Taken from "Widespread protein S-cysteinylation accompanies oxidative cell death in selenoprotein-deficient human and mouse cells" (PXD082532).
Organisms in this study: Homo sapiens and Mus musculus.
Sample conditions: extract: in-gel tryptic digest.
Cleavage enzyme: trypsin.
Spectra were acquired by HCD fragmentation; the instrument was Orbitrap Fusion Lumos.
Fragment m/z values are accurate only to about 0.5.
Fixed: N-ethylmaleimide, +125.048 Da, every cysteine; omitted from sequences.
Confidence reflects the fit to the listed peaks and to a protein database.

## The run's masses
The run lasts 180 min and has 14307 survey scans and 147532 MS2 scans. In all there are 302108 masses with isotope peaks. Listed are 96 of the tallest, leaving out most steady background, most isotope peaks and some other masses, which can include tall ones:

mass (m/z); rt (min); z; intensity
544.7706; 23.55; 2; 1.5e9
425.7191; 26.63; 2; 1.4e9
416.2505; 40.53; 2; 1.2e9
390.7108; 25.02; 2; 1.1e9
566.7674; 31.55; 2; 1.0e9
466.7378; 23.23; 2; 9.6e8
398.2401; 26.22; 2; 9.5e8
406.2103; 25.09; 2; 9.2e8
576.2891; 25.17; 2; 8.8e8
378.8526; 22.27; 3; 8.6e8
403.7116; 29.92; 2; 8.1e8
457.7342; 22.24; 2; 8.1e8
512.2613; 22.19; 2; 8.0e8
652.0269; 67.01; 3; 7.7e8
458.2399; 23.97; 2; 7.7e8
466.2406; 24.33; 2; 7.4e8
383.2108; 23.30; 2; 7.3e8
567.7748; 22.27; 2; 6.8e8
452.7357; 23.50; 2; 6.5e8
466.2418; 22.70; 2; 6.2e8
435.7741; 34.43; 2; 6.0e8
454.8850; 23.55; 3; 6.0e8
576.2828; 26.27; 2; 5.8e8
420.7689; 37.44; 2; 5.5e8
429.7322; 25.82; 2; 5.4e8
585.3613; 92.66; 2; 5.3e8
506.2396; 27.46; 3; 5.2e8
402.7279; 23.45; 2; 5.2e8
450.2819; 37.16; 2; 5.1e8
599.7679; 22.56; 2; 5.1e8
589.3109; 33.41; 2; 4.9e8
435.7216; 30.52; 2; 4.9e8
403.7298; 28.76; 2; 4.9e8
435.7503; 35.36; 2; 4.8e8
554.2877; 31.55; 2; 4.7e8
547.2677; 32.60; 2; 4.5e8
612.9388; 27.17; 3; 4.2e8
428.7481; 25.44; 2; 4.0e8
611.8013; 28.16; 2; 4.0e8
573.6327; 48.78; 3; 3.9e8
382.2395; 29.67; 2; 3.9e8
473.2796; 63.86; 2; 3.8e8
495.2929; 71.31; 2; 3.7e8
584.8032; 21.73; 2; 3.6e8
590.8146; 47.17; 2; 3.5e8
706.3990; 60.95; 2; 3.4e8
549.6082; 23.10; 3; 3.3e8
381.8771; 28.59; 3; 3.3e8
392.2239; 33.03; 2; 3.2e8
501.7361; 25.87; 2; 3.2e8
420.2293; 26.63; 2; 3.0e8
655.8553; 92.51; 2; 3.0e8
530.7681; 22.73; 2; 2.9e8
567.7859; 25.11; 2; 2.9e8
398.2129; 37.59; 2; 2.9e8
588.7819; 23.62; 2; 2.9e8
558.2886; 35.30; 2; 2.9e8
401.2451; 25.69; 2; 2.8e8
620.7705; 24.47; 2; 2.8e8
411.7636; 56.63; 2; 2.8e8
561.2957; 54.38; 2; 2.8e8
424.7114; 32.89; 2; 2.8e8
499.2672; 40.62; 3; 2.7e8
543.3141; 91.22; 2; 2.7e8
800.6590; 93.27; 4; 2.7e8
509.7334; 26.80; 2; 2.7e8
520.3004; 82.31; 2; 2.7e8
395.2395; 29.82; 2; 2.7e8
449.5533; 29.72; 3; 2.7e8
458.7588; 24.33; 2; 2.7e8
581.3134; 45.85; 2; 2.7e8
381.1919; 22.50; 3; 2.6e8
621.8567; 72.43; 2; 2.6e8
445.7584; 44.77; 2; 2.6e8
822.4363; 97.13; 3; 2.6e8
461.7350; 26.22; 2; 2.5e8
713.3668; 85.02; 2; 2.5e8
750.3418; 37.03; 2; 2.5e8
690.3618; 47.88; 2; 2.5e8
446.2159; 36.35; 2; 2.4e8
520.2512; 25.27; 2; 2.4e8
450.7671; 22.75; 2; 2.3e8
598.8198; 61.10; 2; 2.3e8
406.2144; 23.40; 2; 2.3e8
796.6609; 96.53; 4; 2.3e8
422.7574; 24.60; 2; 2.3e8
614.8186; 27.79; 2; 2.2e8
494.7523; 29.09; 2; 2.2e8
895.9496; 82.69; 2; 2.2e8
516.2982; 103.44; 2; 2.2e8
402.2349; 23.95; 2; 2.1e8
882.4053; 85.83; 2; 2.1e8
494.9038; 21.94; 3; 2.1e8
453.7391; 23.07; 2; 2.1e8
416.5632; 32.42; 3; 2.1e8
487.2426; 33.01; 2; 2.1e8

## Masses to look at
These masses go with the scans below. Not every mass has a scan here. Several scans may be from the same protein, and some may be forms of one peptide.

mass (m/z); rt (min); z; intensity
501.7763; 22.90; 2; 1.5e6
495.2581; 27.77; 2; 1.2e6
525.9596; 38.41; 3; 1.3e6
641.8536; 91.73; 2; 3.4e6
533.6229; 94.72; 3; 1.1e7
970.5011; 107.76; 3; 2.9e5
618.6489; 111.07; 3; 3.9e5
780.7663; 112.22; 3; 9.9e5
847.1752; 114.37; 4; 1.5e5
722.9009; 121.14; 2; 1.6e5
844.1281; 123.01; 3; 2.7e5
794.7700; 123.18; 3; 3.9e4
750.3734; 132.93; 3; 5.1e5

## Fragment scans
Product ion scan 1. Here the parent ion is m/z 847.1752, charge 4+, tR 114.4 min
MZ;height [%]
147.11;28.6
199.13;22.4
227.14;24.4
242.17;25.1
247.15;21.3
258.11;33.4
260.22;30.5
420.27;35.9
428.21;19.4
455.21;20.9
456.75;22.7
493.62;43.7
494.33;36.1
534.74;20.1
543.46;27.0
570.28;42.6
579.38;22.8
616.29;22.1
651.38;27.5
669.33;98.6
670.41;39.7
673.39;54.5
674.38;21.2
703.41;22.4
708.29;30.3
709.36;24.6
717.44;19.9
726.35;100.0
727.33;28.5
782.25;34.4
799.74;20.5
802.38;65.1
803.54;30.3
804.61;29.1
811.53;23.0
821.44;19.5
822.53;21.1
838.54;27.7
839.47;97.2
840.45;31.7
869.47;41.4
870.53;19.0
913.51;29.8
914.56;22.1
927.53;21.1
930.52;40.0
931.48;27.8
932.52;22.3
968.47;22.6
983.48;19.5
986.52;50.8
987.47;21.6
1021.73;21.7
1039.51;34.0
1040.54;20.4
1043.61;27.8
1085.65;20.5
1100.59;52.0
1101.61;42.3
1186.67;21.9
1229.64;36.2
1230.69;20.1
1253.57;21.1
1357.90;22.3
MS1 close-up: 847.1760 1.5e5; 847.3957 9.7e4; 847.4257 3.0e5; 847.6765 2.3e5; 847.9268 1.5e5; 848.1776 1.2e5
Peptide: (ac)-LAGGNDVGIFVAGIQEGTSAEQEGLQEGDQILK, 0.75; or something unlisted, 0.25
Source protein: Tight junction protein 2 (TJP2, Q9UDY2, Homo sapiens), if the peptide is right
Peak annotations: 147.11 -> y_1; 260.22 -> y_2; 616.29 -> y_5; 673.39 -> y_6; 802.38 -> y_7; 930.52 -> y_8; 1043.61 -> y_9; 1100.59 -> y_10; 1229.64 -> y_11; 227.14 -> b_2; 455.21 -> b_5; 570.28 -> b_6; 669.33 -> b_7; 726.35 -> b_8; 839.47 -> b_9; 986.52 -> b_10; 1085.65 -> b_11; 242.17 -> y_2-H2O; 913.51 -> y_8-NH3; 1021.73 -> y_19-H2O++; 651.38 -> b_7-H2O; 968.47 -> b_10-H2O; 199.13 -> a_2; 670.41 -> b_7 isotope; 674.38 -> y_6 isotope; 727.33 -> b_8 isotope; 803.54 -> y_7 isotope; 840.45 -> b_9 isotope; 914.56 -> y_8-NH3 isotope; 931.48 -> y_8 isotope; 987.47 -> b_10 isotope; 1101.61 -> y_10 isotope; 1230.69 -> y_11 isotope

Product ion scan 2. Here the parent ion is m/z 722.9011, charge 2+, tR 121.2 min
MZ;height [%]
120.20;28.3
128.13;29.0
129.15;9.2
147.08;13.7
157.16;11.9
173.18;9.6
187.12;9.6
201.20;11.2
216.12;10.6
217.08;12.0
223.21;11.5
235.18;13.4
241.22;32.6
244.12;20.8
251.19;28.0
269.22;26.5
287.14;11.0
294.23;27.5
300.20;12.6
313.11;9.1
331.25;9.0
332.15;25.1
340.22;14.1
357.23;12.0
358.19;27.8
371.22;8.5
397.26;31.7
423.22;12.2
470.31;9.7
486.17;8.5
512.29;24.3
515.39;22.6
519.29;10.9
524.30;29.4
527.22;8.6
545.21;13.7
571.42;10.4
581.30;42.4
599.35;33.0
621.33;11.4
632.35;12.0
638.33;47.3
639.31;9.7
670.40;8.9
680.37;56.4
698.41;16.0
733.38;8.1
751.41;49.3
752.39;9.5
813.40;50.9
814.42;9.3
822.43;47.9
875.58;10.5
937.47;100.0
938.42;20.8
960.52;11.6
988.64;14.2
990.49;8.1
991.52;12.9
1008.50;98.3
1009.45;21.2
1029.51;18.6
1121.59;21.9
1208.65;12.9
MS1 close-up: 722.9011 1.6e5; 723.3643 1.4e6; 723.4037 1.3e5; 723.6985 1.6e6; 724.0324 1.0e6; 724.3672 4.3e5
Peptide: (ac)-EDAVLYLLEIPK, 0.35; or something unlisted, 0.65
Source protein: Tight junction protein 2 (TJP2, Q9UDY2, Homo sapiens), if the peptide is right
Peak annotations: 147.08 -> y_1; 244.12 -> y_2; 357.23 -> y_3; 486.17 -> y_4; 599.35 -> y_5; 875.58 -> y_7; 988.64 -> y_8; 287.14 -> b_2; 358.19 -> b_3; 733.38 -> b_6; 581.30 -> y_5-H2O; 340.22 -> b_3-H2O or y_3-NH3

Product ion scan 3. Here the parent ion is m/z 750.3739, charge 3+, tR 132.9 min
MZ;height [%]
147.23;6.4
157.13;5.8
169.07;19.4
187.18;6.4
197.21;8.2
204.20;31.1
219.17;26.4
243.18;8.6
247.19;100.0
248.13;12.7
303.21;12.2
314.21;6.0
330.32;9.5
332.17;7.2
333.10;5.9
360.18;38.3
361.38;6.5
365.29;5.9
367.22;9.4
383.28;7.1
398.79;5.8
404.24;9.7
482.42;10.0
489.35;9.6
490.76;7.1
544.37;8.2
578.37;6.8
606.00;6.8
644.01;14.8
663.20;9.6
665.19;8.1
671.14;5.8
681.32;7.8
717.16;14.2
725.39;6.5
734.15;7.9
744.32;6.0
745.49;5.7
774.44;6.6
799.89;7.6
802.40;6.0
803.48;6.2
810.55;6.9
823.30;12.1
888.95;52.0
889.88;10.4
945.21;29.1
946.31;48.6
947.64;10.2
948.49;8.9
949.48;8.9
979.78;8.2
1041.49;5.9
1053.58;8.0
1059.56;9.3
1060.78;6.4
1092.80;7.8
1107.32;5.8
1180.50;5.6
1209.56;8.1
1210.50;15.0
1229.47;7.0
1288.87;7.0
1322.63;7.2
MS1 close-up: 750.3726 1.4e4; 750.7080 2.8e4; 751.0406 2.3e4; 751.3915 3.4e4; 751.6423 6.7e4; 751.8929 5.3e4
Peptide: NVM(ox)VEPHRHEGVFICRGK, 0.90
Source protein: rRNA 2'-O-methyltransferase fibrillarin (FBL, P22087, Homo sapiens)
Peak annotations: 147.23 -> y_1; 204.20 -> y_2; 360.18 -> y_3; 947.64 -> y_7; 945.21 -> y_15++; 823.30 -> b_7; 187.18 -> y_2-NH3

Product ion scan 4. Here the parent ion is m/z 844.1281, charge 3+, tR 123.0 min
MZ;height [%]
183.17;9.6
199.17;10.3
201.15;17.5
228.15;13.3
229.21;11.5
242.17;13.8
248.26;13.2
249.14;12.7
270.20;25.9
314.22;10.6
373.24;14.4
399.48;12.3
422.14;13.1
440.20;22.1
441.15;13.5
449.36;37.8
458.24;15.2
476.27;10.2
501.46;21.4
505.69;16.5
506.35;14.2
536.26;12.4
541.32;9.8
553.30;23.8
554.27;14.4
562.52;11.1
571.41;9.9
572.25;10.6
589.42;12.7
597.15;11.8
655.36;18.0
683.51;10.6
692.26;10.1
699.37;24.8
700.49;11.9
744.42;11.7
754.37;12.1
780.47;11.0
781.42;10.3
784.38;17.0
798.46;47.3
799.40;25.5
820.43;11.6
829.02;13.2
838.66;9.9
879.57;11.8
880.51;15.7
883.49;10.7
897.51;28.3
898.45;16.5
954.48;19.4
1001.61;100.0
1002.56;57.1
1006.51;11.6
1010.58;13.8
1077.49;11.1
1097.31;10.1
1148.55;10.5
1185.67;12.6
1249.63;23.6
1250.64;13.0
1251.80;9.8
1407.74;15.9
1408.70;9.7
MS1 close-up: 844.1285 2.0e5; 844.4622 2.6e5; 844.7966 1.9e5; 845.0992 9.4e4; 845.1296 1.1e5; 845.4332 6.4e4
Peptide: (ac)-LNTSIQVVLLSATM(ox)PTDVLEVTK, 0.50; or something unlisted, 0.50
Source protein: Eukaryotic initiation factor 4A-II (EIF4A2, Q14240, Homo sapiens), if the peptide is right
Peak annotations: 248.26 -> y_2; 476.27 -> y_4; 589.42 -> y_5; 1001.61 -> y_9; 501.46 -> y_9++; 1148.55 -> y_10; 1249.63 -> y_11; 1407.74 -> y_13; 270.20 -> b_2; 458.24 -> b_4; 699.37 -> b_6; 798.46 -> b_7; 897.51 -> b_8; 449.36 -> b_8++; 1010.58 -> b_9; 692.26 -> b_13++; 440.20 -> b_4-H2O; 553.30 -> b_5-H2O; 780.47 -> b_7-H2O; 879.57 -> b_8-H2O; 880.51 -> b_8-NH3; 242.17 -> a_2; 571.41 -> b_5 or y_5-H2O; 700.49 -> b_6 isotope; 799.40 -> b_7 isotope; 898.45 -> b_8 isotope; 1002.56 -> y_9 isotope; 1250.64 -> y_11 isotope; 1408.70 -> y_13 isotope

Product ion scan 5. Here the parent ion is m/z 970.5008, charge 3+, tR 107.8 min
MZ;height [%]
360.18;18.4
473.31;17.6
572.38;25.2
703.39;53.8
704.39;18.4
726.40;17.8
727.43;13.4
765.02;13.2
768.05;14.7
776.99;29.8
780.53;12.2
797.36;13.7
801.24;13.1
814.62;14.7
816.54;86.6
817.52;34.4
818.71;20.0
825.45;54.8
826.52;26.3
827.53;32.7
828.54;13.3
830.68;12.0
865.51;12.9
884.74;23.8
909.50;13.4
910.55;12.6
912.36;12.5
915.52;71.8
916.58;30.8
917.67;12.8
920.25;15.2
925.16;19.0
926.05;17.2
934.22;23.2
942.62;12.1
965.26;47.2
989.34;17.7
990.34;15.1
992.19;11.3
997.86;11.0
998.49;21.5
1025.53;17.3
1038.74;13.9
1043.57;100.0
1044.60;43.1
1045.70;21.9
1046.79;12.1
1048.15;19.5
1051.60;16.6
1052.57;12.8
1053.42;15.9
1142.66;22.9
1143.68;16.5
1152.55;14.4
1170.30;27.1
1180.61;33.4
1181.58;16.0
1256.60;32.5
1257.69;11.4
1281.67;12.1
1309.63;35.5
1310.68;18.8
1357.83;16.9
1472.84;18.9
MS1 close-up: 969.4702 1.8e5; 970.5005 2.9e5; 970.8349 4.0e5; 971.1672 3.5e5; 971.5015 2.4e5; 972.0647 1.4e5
Peptide: CLLDRVPEEEKDTNVQVLMVLGAGR, 0.99
Source protein: Protein arginine N-methyltransferase 5 (PRMT5, O14744, Homo sapiens)
Peak annotations: 360.18 -> y_4; 473.31 -> y_5; 572.38 -> y_6; 703.39 -> y_7; 816.54 -> y_8; 915.52 -> y_9; 1043.57 -> y_10; 1142.66 -> y_11; 1256.60 -> y_12; 1357.83 -> y_13; 1472.84 -> y_14; 801.24 -> y_15++; 865.51 -> y_16++; 726.40 -> b_5; 825.45 -> b_6; 1051.60 -> b_8; 1180.61 -> b_9; 1309.63 -> b_10; 776.99 -> b_12++; 827.53 -> b_13++; 884.74 -> b_14++; 934.22 -> b_15++; 997.86 -> b_16++; 768.05 -> b_12-H2O++; 925.16 -> b_15-H2O++; 1038.74 -> b_17-H2O++; 1152.55 -> a_9; 1281.67 -> a_10; 704.39 -> y_7 isotope; 817.52 -> y_8 isotope; 826.52 -> b_6 isotope; 916.58 -> y_9 isotope; 1044.60 -> y_10 isotope; 1052.57 -> b_8 isotope; 1143.68 -> y_11 isotope; 1181.58 -> b_9 isotope; 1257.69 -> y_12 isotope; 1310.68 -> b_10 isotope

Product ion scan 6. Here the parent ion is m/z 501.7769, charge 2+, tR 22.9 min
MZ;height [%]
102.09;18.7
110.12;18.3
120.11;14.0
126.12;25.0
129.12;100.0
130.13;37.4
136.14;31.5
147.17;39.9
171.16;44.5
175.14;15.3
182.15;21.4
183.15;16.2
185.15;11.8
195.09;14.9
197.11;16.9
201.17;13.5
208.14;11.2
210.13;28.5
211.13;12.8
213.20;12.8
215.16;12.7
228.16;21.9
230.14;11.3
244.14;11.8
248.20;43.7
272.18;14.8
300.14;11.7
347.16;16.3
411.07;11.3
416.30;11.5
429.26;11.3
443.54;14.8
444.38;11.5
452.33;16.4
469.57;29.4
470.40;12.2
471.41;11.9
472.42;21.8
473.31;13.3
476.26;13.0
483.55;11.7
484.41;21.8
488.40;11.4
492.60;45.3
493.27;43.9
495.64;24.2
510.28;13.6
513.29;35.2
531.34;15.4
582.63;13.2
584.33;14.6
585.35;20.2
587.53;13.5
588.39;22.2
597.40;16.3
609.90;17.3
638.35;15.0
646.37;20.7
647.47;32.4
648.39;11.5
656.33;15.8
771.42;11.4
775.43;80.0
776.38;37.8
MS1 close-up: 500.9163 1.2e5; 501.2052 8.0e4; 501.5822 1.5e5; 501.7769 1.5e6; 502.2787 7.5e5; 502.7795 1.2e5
Peptide: (ac)-GKEDALVTK, 0.85; or something unlisted, 0.15
Source protein: rRNA 2'-O-methyltransferase fibrillarin (FBL, P22087, Homo sapiens)
Peak annotations: 147.17 -> y_1; 248.20 -> y_2; 347.16 -> y_3; 531.34 -> y_5; 646.37 -> y_6; 775.43 -> y_7; 452.33 -> y_8++; 228.16 -> b_2; 656.33 -> b_6; 129.12 -> y_1-H2O; 230.14 -> y_2-H2O; 210.13 -> b_2-H2O; 638.35 -> b_6-H2O; 492.60 -> precursor-H2O++; 776.38 -> y_7 isotope

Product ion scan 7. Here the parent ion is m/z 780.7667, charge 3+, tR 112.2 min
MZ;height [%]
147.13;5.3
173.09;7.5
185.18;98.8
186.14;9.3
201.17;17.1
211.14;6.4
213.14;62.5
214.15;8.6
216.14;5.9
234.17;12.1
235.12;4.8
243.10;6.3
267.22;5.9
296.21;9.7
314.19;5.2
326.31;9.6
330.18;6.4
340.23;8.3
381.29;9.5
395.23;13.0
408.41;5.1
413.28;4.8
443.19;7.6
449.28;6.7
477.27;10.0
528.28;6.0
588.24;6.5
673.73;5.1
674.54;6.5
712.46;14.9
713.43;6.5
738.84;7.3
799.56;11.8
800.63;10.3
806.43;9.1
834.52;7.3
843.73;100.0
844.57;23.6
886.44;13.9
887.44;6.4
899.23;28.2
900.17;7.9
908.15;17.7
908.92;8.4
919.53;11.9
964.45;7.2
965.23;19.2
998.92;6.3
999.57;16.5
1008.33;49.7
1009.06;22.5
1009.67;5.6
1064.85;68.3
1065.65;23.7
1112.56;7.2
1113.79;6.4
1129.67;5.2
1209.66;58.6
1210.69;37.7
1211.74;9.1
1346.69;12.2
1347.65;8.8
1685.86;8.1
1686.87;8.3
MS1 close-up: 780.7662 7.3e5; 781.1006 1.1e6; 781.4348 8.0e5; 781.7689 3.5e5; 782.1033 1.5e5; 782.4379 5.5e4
Peptide: LVLSLEPLEHPLISSPSFFSK, 0.70; or IVLSLEPLEHPLISSPSFFSK, 0.30
Source protein: Telomere-associated protein RIF1 (RIF1, Q5UIP0, Homo sapiens)
Peak annotations (best match): 147.13 -> y_1; 234.17 -> y_2; 381.29 -> y_3; 528.28 -> y_4; 712.46 -> y_6; 799.56 -> y_7; 886.44 -> y_8; 999.57 -> y_9; 1112.56 -> y_10; 1209.66 -> y_11; 1346.69 -> y_12; 673.73 -> y_12++; 1685.86 -> y_15; 843.73 -> y_15++; 908.15 -> y_16++; 964.45 -> y_17++; 1008.33 -> y_18++; 1064.85 -> y_19++; 213.14 -> b_2; 326.31 -> b_3; 413.28 -> b_4; 216.14 -> y_2-H2O; 834.52 -> y_15-H2O++; 899.23 -> y_16-H2O++; 395.23 -> b_4-H2O; 185.18 -> a_2; 806.43 -> b_15-H2O++ or b_15-NH3++; 713.43 -> y_6 isotope; 887.44 -> y_8 isotope; 1210.69 -> y_11 isotope; 1347.65 -> y_12 isotope; 1686.87 -> y_15 isotope

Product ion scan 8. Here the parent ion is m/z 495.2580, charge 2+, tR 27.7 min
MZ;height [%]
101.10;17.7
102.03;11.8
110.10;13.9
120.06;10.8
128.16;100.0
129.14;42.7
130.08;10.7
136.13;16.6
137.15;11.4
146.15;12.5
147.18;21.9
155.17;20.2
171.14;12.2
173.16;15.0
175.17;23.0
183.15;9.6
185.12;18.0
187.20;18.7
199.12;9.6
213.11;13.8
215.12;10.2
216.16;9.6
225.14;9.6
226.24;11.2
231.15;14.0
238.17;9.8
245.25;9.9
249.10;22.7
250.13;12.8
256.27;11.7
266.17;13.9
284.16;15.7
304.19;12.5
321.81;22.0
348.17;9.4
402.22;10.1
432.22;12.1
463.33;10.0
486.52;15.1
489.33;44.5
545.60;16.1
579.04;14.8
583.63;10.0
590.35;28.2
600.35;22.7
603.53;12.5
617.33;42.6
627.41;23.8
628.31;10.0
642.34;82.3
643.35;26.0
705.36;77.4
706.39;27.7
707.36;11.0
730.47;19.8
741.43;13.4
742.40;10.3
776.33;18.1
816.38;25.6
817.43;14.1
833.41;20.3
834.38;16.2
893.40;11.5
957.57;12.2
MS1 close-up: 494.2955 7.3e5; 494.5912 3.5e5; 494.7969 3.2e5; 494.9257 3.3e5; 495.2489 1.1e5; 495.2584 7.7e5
Peptide: M(ox)TVPEIQR, 0.90
Source protein: ATP-dependent RNA helicase DHX33 (DHX33, Q9H6R0, Homo sapiens)
Peak annotations: 175.17 -> y_1; 642.34 -> y_5; 321.81 -> y_5++; 741.43 -> y_6; 249.10 -> b_2; 348.17 -> b_3; 231.15 -> b_2-H2O; 120.06 -> a_1; 486.52 -> precursor-H2O++; 643.35 -> y_5 isotope

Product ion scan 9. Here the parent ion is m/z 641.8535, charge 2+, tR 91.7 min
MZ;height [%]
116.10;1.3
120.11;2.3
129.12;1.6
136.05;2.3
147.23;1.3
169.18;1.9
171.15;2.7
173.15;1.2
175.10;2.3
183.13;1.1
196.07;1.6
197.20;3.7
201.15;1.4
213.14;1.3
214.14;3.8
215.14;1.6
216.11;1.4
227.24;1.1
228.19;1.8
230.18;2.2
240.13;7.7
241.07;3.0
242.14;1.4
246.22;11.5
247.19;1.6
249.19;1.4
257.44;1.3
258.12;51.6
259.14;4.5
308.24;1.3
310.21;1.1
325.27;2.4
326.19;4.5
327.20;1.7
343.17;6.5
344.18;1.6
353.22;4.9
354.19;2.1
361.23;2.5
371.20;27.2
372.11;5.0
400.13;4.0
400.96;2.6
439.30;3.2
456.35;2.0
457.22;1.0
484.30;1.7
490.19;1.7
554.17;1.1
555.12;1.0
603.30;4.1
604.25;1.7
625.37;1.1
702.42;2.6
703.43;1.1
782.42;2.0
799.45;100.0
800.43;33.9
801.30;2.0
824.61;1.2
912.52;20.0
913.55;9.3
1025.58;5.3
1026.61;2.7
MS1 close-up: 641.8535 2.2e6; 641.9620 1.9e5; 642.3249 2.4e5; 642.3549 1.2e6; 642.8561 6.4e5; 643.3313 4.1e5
Peptide: (ac)-TNIIPVIEDAR, 0.60; or (ac)-TNIIPVLEDAR, 0.25; or something unlisted, 0.15
Source protein: rRNA 2'-O-methyltransferase fibrillarin (FBL, P22087, Homo sapiens) (or a close relative)
Peak annotations (best match): 175.10 -> y_1; 246.22 -> y_2; 361.23 -> y_3; 603.30 -> y_5; 702.42 -> y_6; 799.45 -> y_7; 912.52 -> y_8; 1025.58 -> y_9; 258.12 -> b_2; 371.20 -> b_3; 782.42 -> y_7-NH3; 240.13 -> b_2-H2O; 353.22 -> b_3-H2O; 230.18 -> a_2; 456.35 -> a_4; 372.11 -> b_3 isotope; 604.25 -> y_5 isotope; 703.43 -> y_6 isotope; 800.43 -> y_7 isotope; 913.55 -> y_8 isotope; 1026.61 -> y_9 isotope

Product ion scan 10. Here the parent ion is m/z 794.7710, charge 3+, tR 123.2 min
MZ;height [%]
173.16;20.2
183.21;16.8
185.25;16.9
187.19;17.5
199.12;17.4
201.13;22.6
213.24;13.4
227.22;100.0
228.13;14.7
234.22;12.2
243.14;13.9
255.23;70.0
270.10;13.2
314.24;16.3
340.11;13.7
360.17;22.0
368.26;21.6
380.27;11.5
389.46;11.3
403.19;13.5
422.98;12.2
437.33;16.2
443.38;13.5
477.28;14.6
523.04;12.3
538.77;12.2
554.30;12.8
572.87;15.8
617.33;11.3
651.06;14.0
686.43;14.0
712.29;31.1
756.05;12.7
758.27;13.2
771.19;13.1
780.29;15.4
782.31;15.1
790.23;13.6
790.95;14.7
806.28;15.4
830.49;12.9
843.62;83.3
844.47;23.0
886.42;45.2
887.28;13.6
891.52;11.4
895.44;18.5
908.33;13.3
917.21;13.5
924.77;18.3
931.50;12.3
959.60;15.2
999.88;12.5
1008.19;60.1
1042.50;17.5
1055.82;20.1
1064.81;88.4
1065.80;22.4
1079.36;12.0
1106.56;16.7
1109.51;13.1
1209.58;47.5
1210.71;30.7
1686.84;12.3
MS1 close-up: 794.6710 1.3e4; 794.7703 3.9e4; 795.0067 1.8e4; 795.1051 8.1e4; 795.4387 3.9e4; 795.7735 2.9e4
Peptide: (ac)-LVLSLEPLEHPLISSPSFFSK, 0.35; or something unlisted, 0.65
Source protein: Telomere-associated protein RIF1 (RIF1, Q5UIP0, Homo sapiens), if the peptide is right
Peak annotations: 234.22 -> y_2; 712.29 -> y_6; 886.42 -> y_8; 1209.58 -> y_11; 843.62 -> y_15++; 908.33 -> y_16++; 1008.19 -> y_18++; 1064.81 -> y_19++; 255.23 -> b_2; 368.26 -> b_3; 782.31 -> y_7-NH3; 437.33 -> b_4-H2O; 227.22 -> a_2; 887.28 -> y_8 isotope; 1210.71 -> y_11 isotope

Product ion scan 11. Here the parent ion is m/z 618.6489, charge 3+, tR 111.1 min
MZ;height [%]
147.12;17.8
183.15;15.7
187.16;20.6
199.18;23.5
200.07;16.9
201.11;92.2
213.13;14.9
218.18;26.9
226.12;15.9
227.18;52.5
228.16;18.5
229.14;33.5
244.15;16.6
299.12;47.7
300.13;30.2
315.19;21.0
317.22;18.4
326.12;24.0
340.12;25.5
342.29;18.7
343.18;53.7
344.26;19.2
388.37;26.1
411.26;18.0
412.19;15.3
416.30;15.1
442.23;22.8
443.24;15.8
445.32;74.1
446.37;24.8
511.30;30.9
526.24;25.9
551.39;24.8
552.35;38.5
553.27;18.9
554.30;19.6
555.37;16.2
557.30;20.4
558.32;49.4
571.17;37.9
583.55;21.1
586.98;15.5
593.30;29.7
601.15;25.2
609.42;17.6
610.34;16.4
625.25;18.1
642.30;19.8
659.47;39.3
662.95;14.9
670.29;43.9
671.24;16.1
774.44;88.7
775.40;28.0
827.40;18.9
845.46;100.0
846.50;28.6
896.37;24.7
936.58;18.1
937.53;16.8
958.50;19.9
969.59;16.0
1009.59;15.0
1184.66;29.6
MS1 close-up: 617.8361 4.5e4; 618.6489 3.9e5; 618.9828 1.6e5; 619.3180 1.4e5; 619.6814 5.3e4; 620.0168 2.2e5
Peptide: DLNCVPEIADTLGAVAK, 0.99
Source protein: Protein arginine N-methyltransferase 5 (PRMT5, O14744, Homo sapiens)
Peak annotations: 147.12 -> y_1; 218.18 -> y_2; 317.22 -> y_3; 445.32 -> y_5; 558.32 -> y_6; 659.47 -> y_7; 774.44 -> y_8; 845.46 -> y_9; 958.50 -> y_10; 1184.66 -> y_12; 593.30 -> y_12++; 229.14 -> b_2; 343.18 -> b_3; 571.17 -> b_4; 670.29 -> b_5; 896.37 -> b_7; 1009.59 -> b_8; 326.12 -> b_3-NH3; 201.11 -> a_2; 315.19 -> a_3; 446.37 -> y_5 isotope; 671.24 -> b_5 isotope; 775.40 -> y_8 isotope; 846.50 -> y_9 isotope

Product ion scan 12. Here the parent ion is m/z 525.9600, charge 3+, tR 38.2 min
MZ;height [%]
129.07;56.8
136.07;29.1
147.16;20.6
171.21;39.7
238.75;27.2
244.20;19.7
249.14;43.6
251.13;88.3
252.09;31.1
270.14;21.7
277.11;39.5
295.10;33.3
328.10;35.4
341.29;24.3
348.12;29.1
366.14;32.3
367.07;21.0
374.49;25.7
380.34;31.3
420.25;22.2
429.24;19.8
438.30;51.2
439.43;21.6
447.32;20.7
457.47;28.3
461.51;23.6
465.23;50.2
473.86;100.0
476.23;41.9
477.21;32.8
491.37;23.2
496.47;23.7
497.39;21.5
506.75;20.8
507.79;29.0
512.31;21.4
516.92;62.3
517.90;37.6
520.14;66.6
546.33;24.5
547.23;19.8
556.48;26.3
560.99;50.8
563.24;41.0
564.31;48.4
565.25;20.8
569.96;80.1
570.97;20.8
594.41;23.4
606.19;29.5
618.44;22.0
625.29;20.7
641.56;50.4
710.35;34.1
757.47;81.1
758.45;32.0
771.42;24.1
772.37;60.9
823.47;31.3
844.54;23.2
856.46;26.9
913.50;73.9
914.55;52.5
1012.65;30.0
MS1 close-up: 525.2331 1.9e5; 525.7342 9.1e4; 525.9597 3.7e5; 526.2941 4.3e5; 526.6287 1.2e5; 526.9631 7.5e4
Peptide: (ac)-DHAVVVGVYRPPPK, 0.80; or something unlisted, 0.20
Source protein: rRNA 2'-O-methyltransferase fibrillarin (FBL, P22087, Homo sapiens) (or a close relative), if the peptide is right
Peak annotations: 147.16 -> y_1; 244.20 -> y_2; 341.29 -> y_3; 171.21 -> y_3++; 438.30 -> y_4; 594.41 -> y_5; 757.47 -> y_6; 856.46 -> y_7; 429.24 -> y_7++; 913.50 -> y_8; 457.47 -> y_8++; 1012.65 -> y_9; 506.75 -> y_9++; 556.48 -> y_10++; 606.19 -> y_11++; 641.56 -> y_12++; 710.35 -> y_13++; 473.86 -> y_13+++; 295.10 -> b_2; 366.14 -> b_3; 465.23 -> b_4; 564.31 -> b_5; 569.96 -> b_10++; 380.34 -> b_10+++; 618.44 -> b_11++; 277.11 -> b_2-H2O; 348.12 -> b_3-H2O; 447.32 -> b_4-H2O; 546.33 -> b_5-H2O; 520.14 -> precursor-H2O+++; 136.07 -> immonium Y; 565.25 -> b_5 isotope; 758.45 -> y_6 isotope; 914.55 -> y_8 isotope

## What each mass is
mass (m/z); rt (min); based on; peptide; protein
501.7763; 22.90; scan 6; (ac)-GKEDALVTK; FBL
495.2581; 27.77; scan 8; M(ox)TVPEIQR; DHX33
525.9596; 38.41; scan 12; (ac)-DHAVVVGVYRPPPK (uncertain); FBL (or a close relative), if the peptide is right
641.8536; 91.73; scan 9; (ac)-TNIIPVIEDAR (I or L uncertain); FBL (or a close relative)
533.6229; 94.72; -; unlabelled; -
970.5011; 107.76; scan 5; CLLDRVPEEEKDTNVQVLMVLGAGR; PRMT5
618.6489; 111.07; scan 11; DLNCVPEIADTLGAVAK; PRMT5
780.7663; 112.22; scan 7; LVLSLEPLEHPLISSPSFFSK (I or L uncertain); RIF1
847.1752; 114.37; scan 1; (ac)-LAGGNDVGIFVAGIQEGTSAEQEGLQEGDQILK (uncertain); TJP2, if the peptide is right
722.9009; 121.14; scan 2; (ac)-EDAVLYLLEIPK (only a guess); TJP2, if the peptide is right
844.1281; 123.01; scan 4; (ac)-LNTSIQVVLLSATM(ox)PTDVLEVTK (uncertain); EIF4A2, if the peptide is right
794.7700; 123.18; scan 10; (ac)-LVLSLEPLEHPLISSPSFFSK (only a guess); RIF1, if the peptide is right
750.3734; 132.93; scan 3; NVM(ox)VEPHRHEGVFICRGK; FBL

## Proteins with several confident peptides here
- Scans 3, 6 and 9: 3 peptides of rRNA 2'-O-methyltransferase fibrillarin (FBL, P22087, Homo sapiens). These scans cover residues 85-109 and 208-218 of its 321 residues. 1 of the peptides could also come from a close relative. Scan 12 may belong here too.
- Scans 5 and 11: 2 peptides of Protein arginine N-methyltransferase 5 (PRMT5, O14744, Homo sapiens). These scans cover residues 19-35 and 344-368 of its 637 residues.